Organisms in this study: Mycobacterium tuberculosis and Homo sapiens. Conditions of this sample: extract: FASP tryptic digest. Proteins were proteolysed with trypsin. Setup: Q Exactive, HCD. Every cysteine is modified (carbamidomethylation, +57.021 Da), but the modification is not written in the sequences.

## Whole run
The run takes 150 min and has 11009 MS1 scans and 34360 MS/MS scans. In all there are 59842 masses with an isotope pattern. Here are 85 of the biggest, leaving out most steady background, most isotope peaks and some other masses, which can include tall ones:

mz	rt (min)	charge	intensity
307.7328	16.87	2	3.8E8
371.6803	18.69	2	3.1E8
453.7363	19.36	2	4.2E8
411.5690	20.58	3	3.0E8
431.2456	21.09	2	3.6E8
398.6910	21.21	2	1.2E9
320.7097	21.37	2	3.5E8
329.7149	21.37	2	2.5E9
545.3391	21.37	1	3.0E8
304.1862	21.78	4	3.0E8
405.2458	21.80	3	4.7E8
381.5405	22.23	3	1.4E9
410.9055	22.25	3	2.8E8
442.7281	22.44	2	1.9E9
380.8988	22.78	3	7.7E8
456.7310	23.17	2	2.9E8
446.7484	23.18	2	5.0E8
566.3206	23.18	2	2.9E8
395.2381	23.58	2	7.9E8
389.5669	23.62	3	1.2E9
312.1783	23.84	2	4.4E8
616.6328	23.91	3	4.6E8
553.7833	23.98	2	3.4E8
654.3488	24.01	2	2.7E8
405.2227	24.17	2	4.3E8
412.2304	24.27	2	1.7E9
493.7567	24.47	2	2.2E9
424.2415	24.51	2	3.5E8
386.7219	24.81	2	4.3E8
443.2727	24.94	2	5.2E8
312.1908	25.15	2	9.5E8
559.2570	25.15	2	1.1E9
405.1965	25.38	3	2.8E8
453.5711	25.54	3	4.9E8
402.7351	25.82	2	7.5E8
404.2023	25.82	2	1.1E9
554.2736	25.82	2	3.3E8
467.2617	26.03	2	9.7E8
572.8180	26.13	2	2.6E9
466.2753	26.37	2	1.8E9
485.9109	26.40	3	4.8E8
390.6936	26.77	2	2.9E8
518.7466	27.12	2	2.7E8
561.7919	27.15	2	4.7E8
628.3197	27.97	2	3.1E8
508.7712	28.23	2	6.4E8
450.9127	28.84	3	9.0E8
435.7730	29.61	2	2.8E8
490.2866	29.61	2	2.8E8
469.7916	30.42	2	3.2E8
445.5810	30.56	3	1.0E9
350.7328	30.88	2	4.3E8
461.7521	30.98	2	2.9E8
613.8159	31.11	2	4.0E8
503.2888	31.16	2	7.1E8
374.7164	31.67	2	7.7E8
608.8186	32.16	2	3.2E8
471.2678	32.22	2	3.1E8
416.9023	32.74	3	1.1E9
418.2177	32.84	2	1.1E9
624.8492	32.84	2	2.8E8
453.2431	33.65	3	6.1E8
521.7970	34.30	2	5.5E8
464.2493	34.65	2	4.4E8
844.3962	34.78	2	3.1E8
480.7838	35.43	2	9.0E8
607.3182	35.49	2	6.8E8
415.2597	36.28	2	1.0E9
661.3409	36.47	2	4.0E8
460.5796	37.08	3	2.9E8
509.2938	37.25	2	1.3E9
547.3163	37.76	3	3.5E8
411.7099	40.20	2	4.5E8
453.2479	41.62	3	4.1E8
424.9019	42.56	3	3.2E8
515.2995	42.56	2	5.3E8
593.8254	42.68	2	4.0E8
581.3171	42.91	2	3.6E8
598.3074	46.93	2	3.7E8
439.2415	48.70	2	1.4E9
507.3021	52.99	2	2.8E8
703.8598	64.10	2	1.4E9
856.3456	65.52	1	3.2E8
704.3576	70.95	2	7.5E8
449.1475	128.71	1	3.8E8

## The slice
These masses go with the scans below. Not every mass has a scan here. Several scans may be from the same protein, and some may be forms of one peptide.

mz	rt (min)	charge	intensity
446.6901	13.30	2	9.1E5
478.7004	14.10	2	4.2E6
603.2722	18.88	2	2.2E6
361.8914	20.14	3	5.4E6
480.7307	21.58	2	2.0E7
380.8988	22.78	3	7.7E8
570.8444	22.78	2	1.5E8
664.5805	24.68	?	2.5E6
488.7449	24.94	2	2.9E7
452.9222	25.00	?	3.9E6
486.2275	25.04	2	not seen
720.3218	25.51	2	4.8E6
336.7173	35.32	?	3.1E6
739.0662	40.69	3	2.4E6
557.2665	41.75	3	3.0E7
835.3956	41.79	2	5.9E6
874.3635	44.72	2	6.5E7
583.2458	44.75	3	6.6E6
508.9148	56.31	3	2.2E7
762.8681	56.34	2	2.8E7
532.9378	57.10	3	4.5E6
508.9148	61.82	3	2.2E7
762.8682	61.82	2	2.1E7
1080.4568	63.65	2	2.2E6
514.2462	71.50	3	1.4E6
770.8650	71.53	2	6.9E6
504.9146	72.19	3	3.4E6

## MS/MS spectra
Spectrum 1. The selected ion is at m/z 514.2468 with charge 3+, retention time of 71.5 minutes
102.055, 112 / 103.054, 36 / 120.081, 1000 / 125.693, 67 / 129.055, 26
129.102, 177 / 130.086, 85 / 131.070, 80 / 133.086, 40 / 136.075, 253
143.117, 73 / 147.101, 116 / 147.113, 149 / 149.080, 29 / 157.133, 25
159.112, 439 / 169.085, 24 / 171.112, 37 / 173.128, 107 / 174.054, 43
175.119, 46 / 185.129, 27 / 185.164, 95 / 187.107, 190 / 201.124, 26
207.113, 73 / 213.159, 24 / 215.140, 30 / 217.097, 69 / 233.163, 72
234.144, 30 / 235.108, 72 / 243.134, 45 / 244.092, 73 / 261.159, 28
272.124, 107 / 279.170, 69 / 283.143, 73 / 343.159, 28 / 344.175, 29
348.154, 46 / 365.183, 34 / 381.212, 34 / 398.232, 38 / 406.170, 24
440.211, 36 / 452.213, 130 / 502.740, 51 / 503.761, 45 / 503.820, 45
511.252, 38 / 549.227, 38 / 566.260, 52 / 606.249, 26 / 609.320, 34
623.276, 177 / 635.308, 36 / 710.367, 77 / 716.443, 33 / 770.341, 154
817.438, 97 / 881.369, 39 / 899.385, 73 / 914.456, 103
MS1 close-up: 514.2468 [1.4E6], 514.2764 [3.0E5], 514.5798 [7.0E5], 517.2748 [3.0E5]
Peak labels: 102.06: imm. E | 120.08: imm. F | 129.10: y1-H2O | 130.09: y1-NH3 | 147.11: y1 | 157.13: int(AL-CO) | 159.11: a2 | 185.13: int(AL) | 187.11: b2 | 215.14: int(LE-CO) | 243.13: int(LE) | 244.09: int(GDA) | 272.12: int(VGD) | 343.16: int(VGDA) | 348.15: y2-NH3 | 365.18: y2 | 406.17: int(FGNS) | 440.21: b5-H2O | 452.21: y3 | 511.25: b6-H2O | 549.23: y4-NH3 | 566.26: y4 | 606.25: y5-NH3 | 623.28: y5 | 770.34: y6 | 881.37: y7-H2O | 899.39: y7
Sequence: SVVGDALEFGNSW[Dioxidation]K (0.90)
From: Mucin-5B (MUC5B, Q9HC84)

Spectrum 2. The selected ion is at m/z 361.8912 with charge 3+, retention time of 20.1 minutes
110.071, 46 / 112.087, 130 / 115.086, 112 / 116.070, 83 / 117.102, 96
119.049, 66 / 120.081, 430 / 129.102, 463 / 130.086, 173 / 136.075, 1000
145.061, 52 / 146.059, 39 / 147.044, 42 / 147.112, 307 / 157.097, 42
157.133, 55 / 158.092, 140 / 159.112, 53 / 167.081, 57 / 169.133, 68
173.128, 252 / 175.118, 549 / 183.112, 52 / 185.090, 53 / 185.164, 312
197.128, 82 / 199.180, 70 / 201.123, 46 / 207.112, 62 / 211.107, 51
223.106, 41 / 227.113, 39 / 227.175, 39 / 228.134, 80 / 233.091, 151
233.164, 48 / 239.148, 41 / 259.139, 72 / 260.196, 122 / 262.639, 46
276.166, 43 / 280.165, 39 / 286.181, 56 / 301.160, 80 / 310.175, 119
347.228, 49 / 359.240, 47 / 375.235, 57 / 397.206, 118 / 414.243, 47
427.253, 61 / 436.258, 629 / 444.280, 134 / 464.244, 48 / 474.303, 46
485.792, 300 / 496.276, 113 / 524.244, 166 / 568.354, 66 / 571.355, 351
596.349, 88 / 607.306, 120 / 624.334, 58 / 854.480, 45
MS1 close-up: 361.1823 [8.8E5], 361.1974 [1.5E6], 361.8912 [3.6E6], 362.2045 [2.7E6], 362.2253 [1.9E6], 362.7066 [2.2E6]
Peak labels: 112.09: imm. R-NH3 | 158.09: y1-NH3 | 175.12: y1 | 185.16: a2 | 259.14: y2-NH3 | 276.17: y2 | 286.18: y5++ | 301.16: int(GSR) | 375.24: y3 | 427.25: y8-H2O++ | 436.26: y8++ | 474.30: y4 | 485.79: y9++ | 571.36: y5 | 854.48: y8-NH3
Sequence: LVGSRPVVTR (0.99)
From: Mucin-5B (MUC5B, Q9HC84)

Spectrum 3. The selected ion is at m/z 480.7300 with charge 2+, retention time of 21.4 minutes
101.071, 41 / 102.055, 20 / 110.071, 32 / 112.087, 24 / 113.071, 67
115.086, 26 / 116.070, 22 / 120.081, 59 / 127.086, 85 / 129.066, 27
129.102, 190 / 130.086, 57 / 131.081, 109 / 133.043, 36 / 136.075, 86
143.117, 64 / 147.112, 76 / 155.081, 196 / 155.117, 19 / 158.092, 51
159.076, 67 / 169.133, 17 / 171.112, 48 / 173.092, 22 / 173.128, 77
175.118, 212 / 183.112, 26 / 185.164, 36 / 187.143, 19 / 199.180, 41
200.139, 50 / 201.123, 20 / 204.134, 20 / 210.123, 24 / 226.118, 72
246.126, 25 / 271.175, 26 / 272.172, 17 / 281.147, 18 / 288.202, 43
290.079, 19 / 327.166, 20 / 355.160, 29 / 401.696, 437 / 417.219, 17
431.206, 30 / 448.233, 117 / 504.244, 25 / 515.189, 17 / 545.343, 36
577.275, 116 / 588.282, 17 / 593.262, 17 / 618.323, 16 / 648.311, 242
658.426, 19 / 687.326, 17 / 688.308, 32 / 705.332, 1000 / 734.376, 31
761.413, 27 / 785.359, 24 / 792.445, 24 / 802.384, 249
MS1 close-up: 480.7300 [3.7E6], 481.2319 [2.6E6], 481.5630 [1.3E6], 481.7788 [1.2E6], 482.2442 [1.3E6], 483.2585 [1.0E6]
Peak labels: 101.07: int(GA-CO) | 102.06: imm. E | 112.09: imm. R-NH3 | 127.09: int(PG-CO) | 129.07: int(GA) | 131.08: a2 | 133.04: imm. C(cam) | 155.08: int(PG) | 158.09: y1-NH3 | 159.08: b2 | 175.12: y1 | 226.12: int(PGA) | 271.18: y2-NH3 | 288.20: y2 | 290.08: int(EC) | 327.17: int(TPGA) | 355.16: int(PGAE) | 401.70: y7++ | 431.21: y3-NH3 | 448.23: y3 | 515.19: int(PGAEC) | 577.28: y4 | 648.31: y5 | 687.33: y6-H2O | 688.31: y6-NH3 | 705.33: y6 | 785.36: y7-NH3 | 802.38: y7
Sequence: GTPGAECLR (0.99)
From: Mucin-5B (MUC5B, Q9HC84)

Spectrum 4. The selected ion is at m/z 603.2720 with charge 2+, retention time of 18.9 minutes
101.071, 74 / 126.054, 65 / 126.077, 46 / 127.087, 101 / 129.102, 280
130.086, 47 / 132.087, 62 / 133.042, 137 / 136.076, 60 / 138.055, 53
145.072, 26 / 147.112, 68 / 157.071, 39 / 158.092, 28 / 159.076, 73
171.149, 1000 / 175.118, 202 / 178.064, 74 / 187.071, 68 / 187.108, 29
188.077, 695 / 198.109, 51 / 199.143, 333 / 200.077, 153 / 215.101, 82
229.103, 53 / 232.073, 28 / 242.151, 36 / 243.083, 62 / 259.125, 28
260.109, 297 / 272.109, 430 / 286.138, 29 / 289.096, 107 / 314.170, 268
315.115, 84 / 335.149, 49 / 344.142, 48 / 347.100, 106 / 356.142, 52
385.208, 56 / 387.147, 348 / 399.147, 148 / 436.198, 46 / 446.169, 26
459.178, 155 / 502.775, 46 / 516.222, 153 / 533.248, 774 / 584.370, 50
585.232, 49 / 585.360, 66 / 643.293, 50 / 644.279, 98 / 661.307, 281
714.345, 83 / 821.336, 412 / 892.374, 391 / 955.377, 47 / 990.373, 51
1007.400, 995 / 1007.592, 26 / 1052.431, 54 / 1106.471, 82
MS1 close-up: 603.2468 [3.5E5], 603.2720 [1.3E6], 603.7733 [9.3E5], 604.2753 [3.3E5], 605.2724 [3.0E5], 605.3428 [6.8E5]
Peak labels: 101.07: imm. Q | 133.04: imm. C(cam) | 158.09: y1-NH3 | 159.08: int(DA-CO) | 171.15: a2 | 175.12: y1 | 187.07: int(DA) | 187.11: int(VD-CO) | 199.14: b2 | 215.10: int(VD) | 232.07: int(AC) | 286.14: int(VDA) | 289.10: int(CQ) | 314.17: b3 | 335.15: y2 | 347.10: int(DAC) | 385.21: b4 | 436.20: y3 | 446.17: int(VDAC) | 516.22: y4-NH3 | 533.25: y4 | 643.29: y5-H2O | 644.28: y5-NH3 | 661.31: y5 | 821.34: y6 | 892.37: y7 | 990.37: y8-NH3 | 1007.40: y8 | 1106.47: y9
Sequence: VVDACQPTCR (0.99)
From: Mucin-5B (MUC5B, Q9HC84)

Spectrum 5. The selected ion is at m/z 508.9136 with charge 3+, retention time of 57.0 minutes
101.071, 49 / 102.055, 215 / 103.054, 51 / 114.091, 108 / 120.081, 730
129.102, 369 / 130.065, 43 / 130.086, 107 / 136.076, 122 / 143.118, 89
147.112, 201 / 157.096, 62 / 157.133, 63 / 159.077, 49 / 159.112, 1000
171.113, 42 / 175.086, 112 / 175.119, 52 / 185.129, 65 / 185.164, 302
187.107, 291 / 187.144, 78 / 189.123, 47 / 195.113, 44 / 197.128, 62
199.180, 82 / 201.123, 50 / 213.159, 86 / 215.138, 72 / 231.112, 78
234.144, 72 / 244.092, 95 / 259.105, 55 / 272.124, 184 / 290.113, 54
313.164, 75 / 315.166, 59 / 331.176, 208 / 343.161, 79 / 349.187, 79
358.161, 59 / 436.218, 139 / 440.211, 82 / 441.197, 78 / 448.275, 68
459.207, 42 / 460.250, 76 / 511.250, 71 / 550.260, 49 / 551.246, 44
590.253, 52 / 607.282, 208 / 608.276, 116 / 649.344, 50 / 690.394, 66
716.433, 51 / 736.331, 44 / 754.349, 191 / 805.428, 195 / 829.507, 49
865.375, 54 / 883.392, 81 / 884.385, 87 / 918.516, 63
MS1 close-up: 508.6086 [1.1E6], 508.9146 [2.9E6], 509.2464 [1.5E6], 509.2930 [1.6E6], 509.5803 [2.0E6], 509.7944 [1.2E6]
Relative to scan 1, this peptide measures about 16.00 Da lighter. Shared peaks include that scan's b2 and y1. Shifted by that mass: that scan's y2 to 349.19, y3 to 436.22, y4 to 550.26, y5 to 607.28, y6 to 754.35.
Peak labels: 102.06: imm. E | 120.08: imm. F | 129.10: y1-H2O | 130.09: y1-NH3 | 147.11: y1 | 157.10: int(VG) | 157.13: int(AL-CO) | 159.11: a2 | 185.13: int(AL) | 187.11: b2 | 244.09: int(GDA) | 259.11: int(GNS) | 272.12: int(VGD) | 290.11: int(SW[Oxidation]) | 331.18: y2-H2O | 343.16: int(VGDA) | 349.19: y2 | 436.22: y3 | 440.21: b5-H2O | 511.25: b6-H2O | 550.26: y4 | 590.25: y5-NH3 | 607.28: y5 | 754.35: y6 | 865.38: y7-H2O | 883.39: y7
Sequence: SVVGDALEFGNSW[Oxidation]K (0.90)
From: Mucin-5B (MUC5B, Q9HC84)

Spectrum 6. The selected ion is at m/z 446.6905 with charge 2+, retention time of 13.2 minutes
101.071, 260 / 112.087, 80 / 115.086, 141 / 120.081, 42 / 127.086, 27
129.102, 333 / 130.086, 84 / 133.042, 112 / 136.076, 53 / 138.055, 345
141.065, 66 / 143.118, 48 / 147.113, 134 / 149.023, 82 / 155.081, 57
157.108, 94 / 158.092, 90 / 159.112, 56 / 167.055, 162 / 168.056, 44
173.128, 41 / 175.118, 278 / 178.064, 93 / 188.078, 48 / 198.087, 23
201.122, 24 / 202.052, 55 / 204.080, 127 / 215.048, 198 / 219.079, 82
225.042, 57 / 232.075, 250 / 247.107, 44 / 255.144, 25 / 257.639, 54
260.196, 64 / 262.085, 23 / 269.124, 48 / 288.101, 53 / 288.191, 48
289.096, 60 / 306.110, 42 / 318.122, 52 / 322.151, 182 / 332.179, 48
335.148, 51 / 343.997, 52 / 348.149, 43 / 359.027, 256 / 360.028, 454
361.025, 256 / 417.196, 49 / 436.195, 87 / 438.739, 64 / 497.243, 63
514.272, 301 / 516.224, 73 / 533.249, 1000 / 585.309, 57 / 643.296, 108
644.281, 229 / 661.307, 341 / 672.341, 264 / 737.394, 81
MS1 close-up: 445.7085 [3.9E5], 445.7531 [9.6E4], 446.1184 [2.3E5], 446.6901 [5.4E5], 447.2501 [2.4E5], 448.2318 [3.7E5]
Against scan 4, the neutral mass is about 313.16 Da lighter. The peaks in common include scan 4's y1, y2, y3, y4 and y5.
Peak labels: 101.07: imm. Q | 112.09: imm. R-NH3 | 133.04: imm. C(cam) | 157.11: y1-H2O | 158.09: y1-NH3 | 175.12: y1 | 204.08: a2 | 232.08: b2 | 318.12: y2-NH3 | 322.15: y5-H2O++ | 335.15: y2 | 436.20: y3 | 516.22: y4-NH3 | 533.25: y4 | 643.30: y5-H2O | 644.28: y5-NH3 | 661.31: y5
Sequence: ACQPTCR (0.99)
From: Mucin-5B (MUC5B, Q9HC84)

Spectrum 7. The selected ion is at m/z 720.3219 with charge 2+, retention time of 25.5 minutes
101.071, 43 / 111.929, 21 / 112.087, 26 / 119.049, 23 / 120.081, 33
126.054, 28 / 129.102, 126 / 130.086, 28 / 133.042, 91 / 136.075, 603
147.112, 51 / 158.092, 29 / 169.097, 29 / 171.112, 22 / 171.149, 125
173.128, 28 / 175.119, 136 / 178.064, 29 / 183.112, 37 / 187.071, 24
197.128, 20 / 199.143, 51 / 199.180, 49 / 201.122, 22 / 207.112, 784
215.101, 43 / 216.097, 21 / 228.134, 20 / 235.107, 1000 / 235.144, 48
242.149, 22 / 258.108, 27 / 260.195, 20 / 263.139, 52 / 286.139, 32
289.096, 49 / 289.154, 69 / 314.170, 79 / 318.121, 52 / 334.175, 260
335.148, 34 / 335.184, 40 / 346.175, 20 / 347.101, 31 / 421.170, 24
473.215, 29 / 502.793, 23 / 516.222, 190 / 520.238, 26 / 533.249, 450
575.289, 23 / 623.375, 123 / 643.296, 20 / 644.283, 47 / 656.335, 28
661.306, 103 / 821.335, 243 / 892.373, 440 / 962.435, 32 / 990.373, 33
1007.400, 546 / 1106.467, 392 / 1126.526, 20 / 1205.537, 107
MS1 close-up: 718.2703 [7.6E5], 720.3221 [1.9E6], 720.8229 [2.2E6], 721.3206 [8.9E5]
Compared with scan 4, this peptide measures about 234.10 Da heavier. Shared peaks include scan 4's y1, y2, y4, y5, y6, y7, y8 and y9.
Peak labels: 101.07: imm. Q | 112.09: imm. R-NH3 | 133.04: imm. C(cam) | 136.08: imm. Y | 158.09: y1-NH3 | 171.15: int(VV-CO) | 175.12: y1 | 187.07: int(DA) | 199.14: int(VV) | 207.11: a2 | 215.10: int(VD) | 235.11: b2 | 235.14: int(YV-CO) | 263.14: int(YV) | 286.14: int(VDA) | 289.10: int(CQ) | 314.17: int(VVD) | 318.12: y2-NH3 | 334.18: b3 | 335.15: y2 | 347.10: int(DAC) | 516.22: y4-NH3 | 533.25: y4 | 643.30: y5-H2O | 644.28: y5-NH3 | 661.31: y5 | 821.34: y6 | 892.37: y7 | 990.37: y8-NH3 | 1007.40: y8 | 1106.47: y9 | 1205.54: y10
Sequence: AYVVDACQPTCR (0.99)
From: Mucin-5B (MUC5B, Q9HC84)

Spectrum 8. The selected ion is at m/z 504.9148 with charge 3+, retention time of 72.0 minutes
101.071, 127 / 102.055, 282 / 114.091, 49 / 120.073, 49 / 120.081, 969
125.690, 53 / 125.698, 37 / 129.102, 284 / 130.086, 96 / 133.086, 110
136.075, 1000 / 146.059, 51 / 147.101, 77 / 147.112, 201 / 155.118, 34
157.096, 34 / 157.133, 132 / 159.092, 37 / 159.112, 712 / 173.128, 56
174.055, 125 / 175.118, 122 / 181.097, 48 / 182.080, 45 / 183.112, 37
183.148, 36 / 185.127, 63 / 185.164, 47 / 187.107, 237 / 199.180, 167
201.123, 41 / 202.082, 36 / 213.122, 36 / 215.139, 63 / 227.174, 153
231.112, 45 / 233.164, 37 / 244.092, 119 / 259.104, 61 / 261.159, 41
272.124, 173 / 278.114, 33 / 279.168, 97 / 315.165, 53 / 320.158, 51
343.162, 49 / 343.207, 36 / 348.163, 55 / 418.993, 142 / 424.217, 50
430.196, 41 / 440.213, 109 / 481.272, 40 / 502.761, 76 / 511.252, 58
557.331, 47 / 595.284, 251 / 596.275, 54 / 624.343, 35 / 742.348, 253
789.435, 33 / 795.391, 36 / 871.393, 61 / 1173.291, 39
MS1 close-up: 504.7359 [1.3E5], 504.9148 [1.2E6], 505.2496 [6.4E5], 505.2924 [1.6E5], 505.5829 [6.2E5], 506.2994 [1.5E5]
Peak labels: 102.06: imm. E | 120.08: imm. F | 129.10: y1-H2O | 130.09: y1-NH3 | 147.11: y1 | 159.09: imm. W | 159.11: a2 | 187.11: b2 | 244.09: int(GDA) | 259.10: int(GNS) | 272.12: int(VGD) | 320.16: y2-NH3 | 343.16: int(VGDA) | 424.22: y3 | 440.21: b5-H2O | 511.25: b6-H2O | 595.28: y5 | 742.35: y6 | 871.39: y7
Sequence: SVVGDALEFGNSW[Trp->Kynurenin]K (0.40) or other (0.60)
From: Mucin-5B (MUC5B, Q9HC84), if the peptide is right

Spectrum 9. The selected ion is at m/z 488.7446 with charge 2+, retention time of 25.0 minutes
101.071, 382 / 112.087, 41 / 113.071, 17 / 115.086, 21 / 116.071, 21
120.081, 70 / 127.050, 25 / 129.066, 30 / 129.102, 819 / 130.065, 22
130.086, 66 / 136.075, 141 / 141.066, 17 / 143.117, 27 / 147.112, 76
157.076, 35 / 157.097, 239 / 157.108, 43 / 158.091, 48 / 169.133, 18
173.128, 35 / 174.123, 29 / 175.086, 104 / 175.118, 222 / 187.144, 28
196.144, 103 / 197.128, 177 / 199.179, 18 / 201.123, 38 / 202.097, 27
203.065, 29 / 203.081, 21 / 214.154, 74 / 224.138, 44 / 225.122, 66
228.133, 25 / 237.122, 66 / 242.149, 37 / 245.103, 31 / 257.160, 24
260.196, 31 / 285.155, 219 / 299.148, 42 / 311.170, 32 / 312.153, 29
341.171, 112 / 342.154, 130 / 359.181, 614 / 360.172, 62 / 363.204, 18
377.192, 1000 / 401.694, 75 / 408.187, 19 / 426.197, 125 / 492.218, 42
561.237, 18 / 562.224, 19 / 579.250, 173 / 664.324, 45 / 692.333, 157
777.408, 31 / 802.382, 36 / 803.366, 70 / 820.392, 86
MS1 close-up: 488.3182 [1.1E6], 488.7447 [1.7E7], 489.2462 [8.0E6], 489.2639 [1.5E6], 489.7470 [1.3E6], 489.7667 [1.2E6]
Peak labels: 101.07: imm. Q | 112.09: imm. R-NH3 | 129.10: a2 | 157.10: b2 | 157.11: y1-H2O | 158.09: y1-NH3 | 173.13: int(LS-CO) | 175.12: y1 | 201.12: int(LS) | 203.07: int(SD) | 214.15: int(QL-CO) | 228.13: int(VQ) | 242.15: int(QL) | 257.16: a3 | 285.16: b3 | 359.18: y2-H2O | 377.19: y2 | 401.69: y6-H2O++ | 492.22: y3 | 561.24: y4-H2O | 562.22: y4-NH3 | 579.25: y4 | 692.33: y5 | 803.37: y6-NH3 | 820.39: y6
Sequence: GVQLSDW[Oxidation]R (0.90)
From: Mucin-5B (MUC5B, Q9HC84)

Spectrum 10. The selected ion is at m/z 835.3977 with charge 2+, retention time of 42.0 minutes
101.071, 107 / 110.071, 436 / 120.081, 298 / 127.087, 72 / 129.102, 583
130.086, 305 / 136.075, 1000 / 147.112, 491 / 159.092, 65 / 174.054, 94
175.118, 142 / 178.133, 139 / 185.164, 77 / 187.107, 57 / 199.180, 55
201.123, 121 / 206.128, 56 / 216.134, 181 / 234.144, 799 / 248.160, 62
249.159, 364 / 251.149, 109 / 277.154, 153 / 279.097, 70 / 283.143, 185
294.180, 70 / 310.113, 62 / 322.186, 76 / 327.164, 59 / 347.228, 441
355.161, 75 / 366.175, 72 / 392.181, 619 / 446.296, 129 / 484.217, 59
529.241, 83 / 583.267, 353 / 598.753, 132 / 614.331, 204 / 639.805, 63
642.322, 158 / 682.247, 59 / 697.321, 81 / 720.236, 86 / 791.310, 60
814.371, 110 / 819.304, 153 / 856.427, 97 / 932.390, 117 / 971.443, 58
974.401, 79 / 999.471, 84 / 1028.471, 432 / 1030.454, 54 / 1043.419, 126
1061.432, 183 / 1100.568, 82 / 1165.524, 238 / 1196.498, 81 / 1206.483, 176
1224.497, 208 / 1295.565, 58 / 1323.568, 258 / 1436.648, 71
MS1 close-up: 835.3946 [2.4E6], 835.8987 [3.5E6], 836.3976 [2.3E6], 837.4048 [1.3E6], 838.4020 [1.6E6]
Peak labels: 110.07: imm. H | 129.10: y1-H2O | 130.09: y1-NH3 | 136.08: imm. Y | 147.11: y1 | 201.12: int(LS) | 216.13: y2-H2O | 234.14: y2 | 249.16: a2 | 251.15: int(LH) | 277.15: b2 | 279.10: int(YD) | 310.11: int(HGD) | 347.23: y3 | 366.18: int(DLH) | 392.18: b3 | 446.30: y4 | 529.24: int(YDLH) | 583.27: y10++ | 614.33: a5 | 639.81: y11++ | 642.32: b5 | 697.32: y12++ | 814.37: b7 | 856.43: y7 | 971.44: y8 | 974.40: b8 | 1028.47: y9 | 1043.42: b9-H2O | 1061.43: b9 | 1165.52: y10 | 1196.50: a10 | 1206.48: b10-H2O | 1224.50: b10 | 1295.57: a11 | 1323.57: b11 | 1436.65: b12
Sequence: LYDLHGDCSYVLSK (0.99)
From: Mucin-5B (MUC5B, Q9HC84)

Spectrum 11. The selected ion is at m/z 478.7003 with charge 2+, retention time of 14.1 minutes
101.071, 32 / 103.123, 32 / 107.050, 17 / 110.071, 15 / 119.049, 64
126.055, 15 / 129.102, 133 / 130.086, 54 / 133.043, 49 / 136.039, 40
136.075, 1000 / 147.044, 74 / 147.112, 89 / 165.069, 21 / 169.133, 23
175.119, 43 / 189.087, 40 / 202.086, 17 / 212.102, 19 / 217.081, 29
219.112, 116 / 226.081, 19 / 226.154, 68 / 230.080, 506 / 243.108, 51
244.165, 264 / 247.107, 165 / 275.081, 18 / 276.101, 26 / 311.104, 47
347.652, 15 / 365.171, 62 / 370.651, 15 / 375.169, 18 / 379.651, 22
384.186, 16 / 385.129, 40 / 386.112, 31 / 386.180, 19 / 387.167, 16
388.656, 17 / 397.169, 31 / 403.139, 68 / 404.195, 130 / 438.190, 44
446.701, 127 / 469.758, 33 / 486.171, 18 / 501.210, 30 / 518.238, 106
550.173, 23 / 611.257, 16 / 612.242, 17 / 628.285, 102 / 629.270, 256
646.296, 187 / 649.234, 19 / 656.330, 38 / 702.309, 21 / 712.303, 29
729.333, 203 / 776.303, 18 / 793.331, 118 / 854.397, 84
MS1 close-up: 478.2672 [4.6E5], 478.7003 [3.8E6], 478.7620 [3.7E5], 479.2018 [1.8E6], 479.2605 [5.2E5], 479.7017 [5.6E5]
Peak labels: 101.07: imm. Q | 129.10: y1-H2O | 130.09: y1-NH3 | 133.04: imm. C(cam) | 136.08: imm. Y | 147.11: y1 | 226.15: y2-H2O | 243.11: int(QN) | 244.17: y2 | 247.11: b2-CH4SO | 275.08: int(NC) | 276.10: int(M[Oxidation]Q) | 311.10: b2 | 365.17: y6-CH4SO++ | 387.17: y3-NH3 | 388.66: y6-NH3++ | 397.17: y6++ | 403.14: int(QNC) | 404.20: y3 | 446.70: p-CH4SO++ | 501.21: y4-NH3 | 518.24: y4 | 550.17: int(M[Oxidation]QNC) | 629.27: y5-NH3 | 646.30: y5 | 649.23: b5-CH4SO | 729.33: y6-CH4SO | 776.30: y6-NH3 | 793.33: y6
Sequence: YM[Oxidation]QNCPK (0.99)
From: Mucin-5B (MUC5B, Q9HC84)

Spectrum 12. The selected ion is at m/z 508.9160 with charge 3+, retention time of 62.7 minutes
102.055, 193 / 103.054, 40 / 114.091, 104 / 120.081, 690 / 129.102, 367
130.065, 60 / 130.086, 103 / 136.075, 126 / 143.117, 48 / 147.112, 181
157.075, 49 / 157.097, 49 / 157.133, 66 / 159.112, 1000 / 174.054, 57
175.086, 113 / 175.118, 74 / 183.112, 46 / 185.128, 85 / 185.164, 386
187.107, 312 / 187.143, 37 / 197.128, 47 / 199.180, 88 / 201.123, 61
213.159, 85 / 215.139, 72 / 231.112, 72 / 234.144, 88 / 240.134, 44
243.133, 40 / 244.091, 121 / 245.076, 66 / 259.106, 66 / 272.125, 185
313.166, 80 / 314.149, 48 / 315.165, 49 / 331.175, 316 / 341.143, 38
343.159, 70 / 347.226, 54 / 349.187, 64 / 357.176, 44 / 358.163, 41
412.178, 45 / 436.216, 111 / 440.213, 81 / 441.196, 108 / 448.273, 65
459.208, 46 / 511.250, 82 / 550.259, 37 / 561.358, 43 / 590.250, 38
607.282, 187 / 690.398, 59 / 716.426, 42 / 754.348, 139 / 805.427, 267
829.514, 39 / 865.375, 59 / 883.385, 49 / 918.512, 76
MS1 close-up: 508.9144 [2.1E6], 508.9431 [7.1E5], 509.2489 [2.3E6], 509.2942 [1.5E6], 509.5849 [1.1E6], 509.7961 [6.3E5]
The same precursor as scan 5, but 6 min later. Recurring here: that scan's b2, y1, y2, y3, y4, y5, y6 and y7.
Peak labels: 102.06: imm. E | 120.08: imm. F | 129.10: y1-H2O | 130.09: y1-NH3 | 147.11: y1 | 157.10: int(VG) | 157.13: int(AL-CO) | 159.11: a2 | 185.13: int(AL) | 187.11: b2 | 215.14: int(LE-CO) | 243.13: int(LE) | 244.09: int(GDA) | 272.13: int(VGD) | 331.18: y2-H2O | 343.16: int(VGDA) | 349.19: y2 | 357.18: int(GDAL) | 436.22: y3 | 440.21: b5-H2O | 511.25: b6-H2O | 550.26: y4 | 590.25: y5-NH3 | 607.28: y5 | 754.35: y6 | 865.38: y7-H2O | 883.39: y7
Sequence: SVVGDALEFGNSW[Oxidation]K (0.90)
From: Mucin-5B (MUC5B, Q9HC84)

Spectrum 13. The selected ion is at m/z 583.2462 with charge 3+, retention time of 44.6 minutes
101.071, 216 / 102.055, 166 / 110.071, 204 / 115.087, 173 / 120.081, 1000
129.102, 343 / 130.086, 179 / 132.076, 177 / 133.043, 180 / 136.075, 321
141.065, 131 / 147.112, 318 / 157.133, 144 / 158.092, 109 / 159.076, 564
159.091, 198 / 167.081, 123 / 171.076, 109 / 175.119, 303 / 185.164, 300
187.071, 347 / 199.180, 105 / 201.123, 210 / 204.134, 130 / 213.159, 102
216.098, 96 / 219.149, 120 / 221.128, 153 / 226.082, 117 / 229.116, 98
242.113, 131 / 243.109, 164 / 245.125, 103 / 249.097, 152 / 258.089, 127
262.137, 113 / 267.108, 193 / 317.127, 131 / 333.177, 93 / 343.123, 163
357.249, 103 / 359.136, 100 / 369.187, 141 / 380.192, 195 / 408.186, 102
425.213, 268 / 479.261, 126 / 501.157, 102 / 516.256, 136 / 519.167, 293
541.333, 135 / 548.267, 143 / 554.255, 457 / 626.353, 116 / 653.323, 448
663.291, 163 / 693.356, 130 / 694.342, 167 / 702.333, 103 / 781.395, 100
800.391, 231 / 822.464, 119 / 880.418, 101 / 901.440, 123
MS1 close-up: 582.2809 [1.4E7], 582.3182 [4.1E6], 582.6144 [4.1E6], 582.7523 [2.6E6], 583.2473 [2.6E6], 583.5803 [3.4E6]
Peak labels: 102.06: imm. E | 120.08: imm. F | 133.04: a1 | 136.08: imm. Y | 158.09: y1-NH3 | 175.12: y1 | 245.13: y2-NH3 | 258.09: b2 | 359.14: b3 | 408.19: y3-NH3 | 425.21: y3 | 501.16: b4-H2O | 519.17: b4 | 554.26: y4 | 653.32: y5 | 800.39: y6 | 901.44: y7
Sequence: CPTCPCATFVEYSR (0.99)
From: Mucin-5B (MUC5B, Q9HC84)

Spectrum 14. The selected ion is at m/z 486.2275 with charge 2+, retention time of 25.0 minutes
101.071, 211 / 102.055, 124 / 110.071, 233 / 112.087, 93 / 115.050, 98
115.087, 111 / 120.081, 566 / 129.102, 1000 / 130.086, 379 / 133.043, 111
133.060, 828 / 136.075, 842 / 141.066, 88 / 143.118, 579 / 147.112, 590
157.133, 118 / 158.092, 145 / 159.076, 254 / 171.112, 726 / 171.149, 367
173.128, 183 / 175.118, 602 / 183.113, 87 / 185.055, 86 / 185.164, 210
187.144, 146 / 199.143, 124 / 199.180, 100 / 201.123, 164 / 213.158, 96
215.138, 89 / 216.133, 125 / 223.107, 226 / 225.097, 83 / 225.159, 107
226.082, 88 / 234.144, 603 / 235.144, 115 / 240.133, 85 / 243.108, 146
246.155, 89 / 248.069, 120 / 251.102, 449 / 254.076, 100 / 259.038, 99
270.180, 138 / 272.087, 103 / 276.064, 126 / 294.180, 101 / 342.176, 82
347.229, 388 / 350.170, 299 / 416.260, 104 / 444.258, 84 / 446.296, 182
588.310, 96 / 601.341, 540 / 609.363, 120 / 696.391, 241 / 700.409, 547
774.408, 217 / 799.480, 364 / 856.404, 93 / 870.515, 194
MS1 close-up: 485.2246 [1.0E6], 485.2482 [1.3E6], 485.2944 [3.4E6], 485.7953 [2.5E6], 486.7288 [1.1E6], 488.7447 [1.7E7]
Relative to scan 10, the neutral mass is about 698.34 Da lighter. The peaks in common include scan 10's y1, y2, y3 and y4. Moved by the same mass: scan 10's b8 to 276.06 (b2 here).
Peak labels: 129.10: y1-H2O | 130.09: y1-NH3 | 133.04: imm. C(cam) | 136.08: imm. Y | 147.11: y1 | 215.14: y4-NH3++ | 216.13: y2-H2O | 234.14: y2 | 248.07: a2 | 276.06: b2 | 347.23: y3 | 350.17: int(SYV) | 446.30: y4 | 609.36: y5 | 696.39: y6
Sequence: DCSYVLSK (0.99)
From: Mucin-5B (MUC5B, Q9HC84)

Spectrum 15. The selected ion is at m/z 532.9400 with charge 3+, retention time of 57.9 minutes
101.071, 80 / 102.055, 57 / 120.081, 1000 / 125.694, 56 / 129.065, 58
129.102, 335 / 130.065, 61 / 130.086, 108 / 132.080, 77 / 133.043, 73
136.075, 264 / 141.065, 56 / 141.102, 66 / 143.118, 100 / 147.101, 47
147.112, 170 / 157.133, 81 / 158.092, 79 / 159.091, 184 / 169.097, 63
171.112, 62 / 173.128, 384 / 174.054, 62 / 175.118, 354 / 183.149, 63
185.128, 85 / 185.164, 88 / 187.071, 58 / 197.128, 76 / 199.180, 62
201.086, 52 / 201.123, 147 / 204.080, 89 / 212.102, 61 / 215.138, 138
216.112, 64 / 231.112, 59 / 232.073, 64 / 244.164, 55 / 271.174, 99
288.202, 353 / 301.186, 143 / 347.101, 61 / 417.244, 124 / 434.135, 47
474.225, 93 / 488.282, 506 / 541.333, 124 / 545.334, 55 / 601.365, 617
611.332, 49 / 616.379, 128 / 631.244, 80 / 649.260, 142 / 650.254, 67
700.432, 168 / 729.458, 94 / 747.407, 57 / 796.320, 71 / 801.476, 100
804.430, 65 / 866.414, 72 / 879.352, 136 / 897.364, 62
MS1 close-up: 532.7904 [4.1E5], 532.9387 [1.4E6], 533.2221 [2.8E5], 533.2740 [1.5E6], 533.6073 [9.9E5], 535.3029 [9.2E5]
Peak labels: 102.06: imm. E | 120.08: imm. F | 133.04: imm. C(cam) | 157.13: int(LA-CO) | 158.09: y1-NH3 | 173.13: int(TV-CO) | 175.12: y1 | 185.13: int(LA) | 187.07: int(AD) | 201.09: int(AE) | 201.12: int(TV) | 204.08: int(CA-CO) | 232.07: int(CA) | 271.17: y2-NH3 | 288.20: y2 | 301.19: y5++ | 347.10: int(CAD) | 417.24: y3 | 434.14: int(CADS) | 488.28: y4 | 601.37: y5 | 631.24: b6-H2O | 649.26: b6 | 700.43: y6 | 796.32: b7 | 801.48: y7
Sequence: KCADSSFTVLAELR (0.99)
From: Mucin-5B (MUC5B, Q9HC84)

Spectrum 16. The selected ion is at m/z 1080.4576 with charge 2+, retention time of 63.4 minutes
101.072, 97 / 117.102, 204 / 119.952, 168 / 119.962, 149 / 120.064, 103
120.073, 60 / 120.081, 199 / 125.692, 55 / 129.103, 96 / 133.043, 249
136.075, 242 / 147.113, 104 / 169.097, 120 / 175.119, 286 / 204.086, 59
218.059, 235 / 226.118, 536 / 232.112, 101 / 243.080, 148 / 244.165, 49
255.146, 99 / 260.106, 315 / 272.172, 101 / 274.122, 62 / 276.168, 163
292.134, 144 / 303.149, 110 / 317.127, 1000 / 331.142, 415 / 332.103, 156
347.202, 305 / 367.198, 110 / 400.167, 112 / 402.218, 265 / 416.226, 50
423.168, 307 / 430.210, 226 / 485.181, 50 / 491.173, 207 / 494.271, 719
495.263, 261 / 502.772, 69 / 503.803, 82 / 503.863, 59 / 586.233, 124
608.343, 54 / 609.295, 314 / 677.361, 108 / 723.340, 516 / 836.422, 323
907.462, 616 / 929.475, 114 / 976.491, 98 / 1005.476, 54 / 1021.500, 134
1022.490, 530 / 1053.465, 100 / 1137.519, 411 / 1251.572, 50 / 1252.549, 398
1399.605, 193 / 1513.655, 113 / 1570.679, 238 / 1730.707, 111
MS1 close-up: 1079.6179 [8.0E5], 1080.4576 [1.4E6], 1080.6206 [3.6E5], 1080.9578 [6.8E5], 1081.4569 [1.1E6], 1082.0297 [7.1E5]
Peak labels: 120.08: imm. F | 133.04: imm. C(cam) | 175.12: y1 | 218.06: int(CG) | 232.11: a2 | 260.11: b2 | 274.12: int(LC) | 276.17: y2 | 317.13: b3 | 331.14: int(CGL) | 332.10: int(CGN) | 347.20: y3 | 402.22: a4 | 430.21: b4 | 491.17: int(CGLC) | 494.27: y4 | 609.30: y5 | 723.34: y6 | 836.42: y7 | 907.46: y8 | 1005.48: y9-NH3 | 1022.49: y9 | 1137.52: y10 | 1252.55: y11 | 1399.61: y12 | 1513.66: y13 | 1570.68: y14 | 1730.71: y15
Sequence: VCGLCGNFDDN[Deamidated]AINDFATR (0.99)
From: Mucin-5B (MUC5B, Q9HC84)

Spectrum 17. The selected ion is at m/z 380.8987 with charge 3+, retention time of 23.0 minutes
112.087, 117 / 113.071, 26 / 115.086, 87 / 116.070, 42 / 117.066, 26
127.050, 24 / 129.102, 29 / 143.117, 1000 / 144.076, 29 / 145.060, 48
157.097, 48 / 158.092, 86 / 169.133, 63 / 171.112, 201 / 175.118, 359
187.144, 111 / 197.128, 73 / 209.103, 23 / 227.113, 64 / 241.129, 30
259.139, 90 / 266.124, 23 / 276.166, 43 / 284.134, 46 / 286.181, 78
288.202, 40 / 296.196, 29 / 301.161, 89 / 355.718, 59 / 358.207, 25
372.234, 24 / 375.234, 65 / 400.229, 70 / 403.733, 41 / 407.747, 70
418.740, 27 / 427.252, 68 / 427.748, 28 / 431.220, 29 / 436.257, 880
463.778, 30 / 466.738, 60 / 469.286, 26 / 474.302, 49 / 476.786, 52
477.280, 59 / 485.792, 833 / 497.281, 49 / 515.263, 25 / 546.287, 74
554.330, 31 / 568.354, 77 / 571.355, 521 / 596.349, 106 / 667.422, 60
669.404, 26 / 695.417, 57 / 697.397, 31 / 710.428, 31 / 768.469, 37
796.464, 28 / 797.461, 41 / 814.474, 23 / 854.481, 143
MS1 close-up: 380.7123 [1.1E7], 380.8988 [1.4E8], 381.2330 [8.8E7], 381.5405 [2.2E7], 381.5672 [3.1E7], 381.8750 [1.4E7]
Relative to scan 2, this peptide measures about 57.02 Da heavier. The peaks in common include that scan's y1, y2, y3, y4, y5, y5++, y8++ and y9++.
Peak labels: 112.09: imm. R-NH3 | 117.07: int(GS-CO) | 127.05: int(GS-H2O) | 129.10: int(VG-CO) | 143.12: a2 | 145.06: int(GS) | 157.10: int(VG) | 158.09: y1-NH3 | 169.13: int(PV-CO) | 171.11: b2 | 175.12: y1 | 197.13: int(PV) | 259.14: y2-NH3 | 276.17: y2 | 286.18: y5++ | 296.20: int(PVV) | 301.16: int(GSR) | 355.72: y6-NH3++ | 358.21: y3-NH3 | 375.23: y3 | 400.23: int(VGSR) | 407.75: y7++ | 427.25: y8-H2O++ | 427.75: y8-NH3++ | 436.26: y8++ | 474.30: y4 | 476.79: y9-H2O++ | 477.28: y9-NH3++ | 485.79: y9++ | 554.33: y5-NH3 | 571.36: y5 | 710.43: y6-NH3 | 797.46: y7-NH3 | 854.48: y8-NH3
Sequence: GLVGSRPVVTR (0.99)
From: Mucin-5B (MUC5B, Q9HC84)

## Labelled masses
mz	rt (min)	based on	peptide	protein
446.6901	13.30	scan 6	ACQPTCR	MUC5B
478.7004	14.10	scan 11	YM[Oxidation]QNCPK	MUC5B
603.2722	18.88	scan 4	VVDACQPTCR	MUC5B
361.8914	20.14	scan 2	LVGSRPVVTR	MUC5B
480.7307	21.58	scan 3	GTPGAECLR	MUC5B
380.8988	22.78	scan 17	GLVGSRPVVTR	MUC5B
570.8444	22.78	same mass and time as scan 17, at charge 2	GLVGSRPVVTR	MUC5B
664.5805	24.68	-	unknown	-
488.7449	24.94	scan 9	GVQLSDW[Oxidation]R	MUC5B
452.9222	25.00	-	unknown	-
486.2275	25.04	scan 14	DCSYVLSK	MUC5B
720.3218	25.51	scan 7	AYVVDACQPTCR	MUC5B
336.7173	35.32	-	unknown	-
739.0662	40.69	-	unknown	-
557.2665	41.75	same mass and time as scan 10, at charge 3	LYDLHGDCSYVLSK	MUC5B
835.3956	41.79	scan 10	LYDLHGDCSYVLSK	MUC5B
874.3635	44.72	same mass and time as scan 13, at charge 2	CPTCPCATFVEYSR	MUC5B
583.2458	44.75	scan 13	CPTCPCATFVEYSR	MUC5B
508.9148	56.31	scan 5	SVVGDALEFGNSW[Oxidation]K	MUC5B
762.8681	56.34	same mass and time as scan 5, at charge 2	SVVGDALEFGNSW[Oxidation]K	MUC5B
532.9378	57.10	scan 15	KCADSSFTVLAELR	MUC5B
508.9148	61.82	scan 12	SVVGDALEFGNSW[Oxidation]K	MUC5B
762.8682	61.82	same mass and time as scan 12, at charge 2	SVVGDALEFGNSW[Oxidation]K	MUC5B
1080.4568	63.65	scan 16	VCGLCGNFDDN[Deamidated]AINDFATR	MUC5B
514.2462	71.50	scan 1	SVVGDALEFGNSW[Dioxidation]K	MUC5B
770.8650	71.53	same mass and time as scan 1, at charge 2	SVVGDALEFGNSW[Dioxidation]K	MUC5B
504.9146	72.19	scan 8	SVVGDALEFGNSW[Trp->Kynurenin]K (only a guess)	MUC5B, if the peptide is right

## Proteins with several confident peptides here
- Scans 1, 2, 3, 4, 5, 6, 7, 9, 10, 11, 12, 13, 14, 15, 16 and 17: 14 peptides of Mucin-5B (MUC5B, Q9HC84). These scans cover residues 121-131, 294-307, 440-467, 677-684, 691-697, 702-713, 809-817, 1022-1040 and 1043-1056 of its 5762 residues. Scan 8 may belong here too.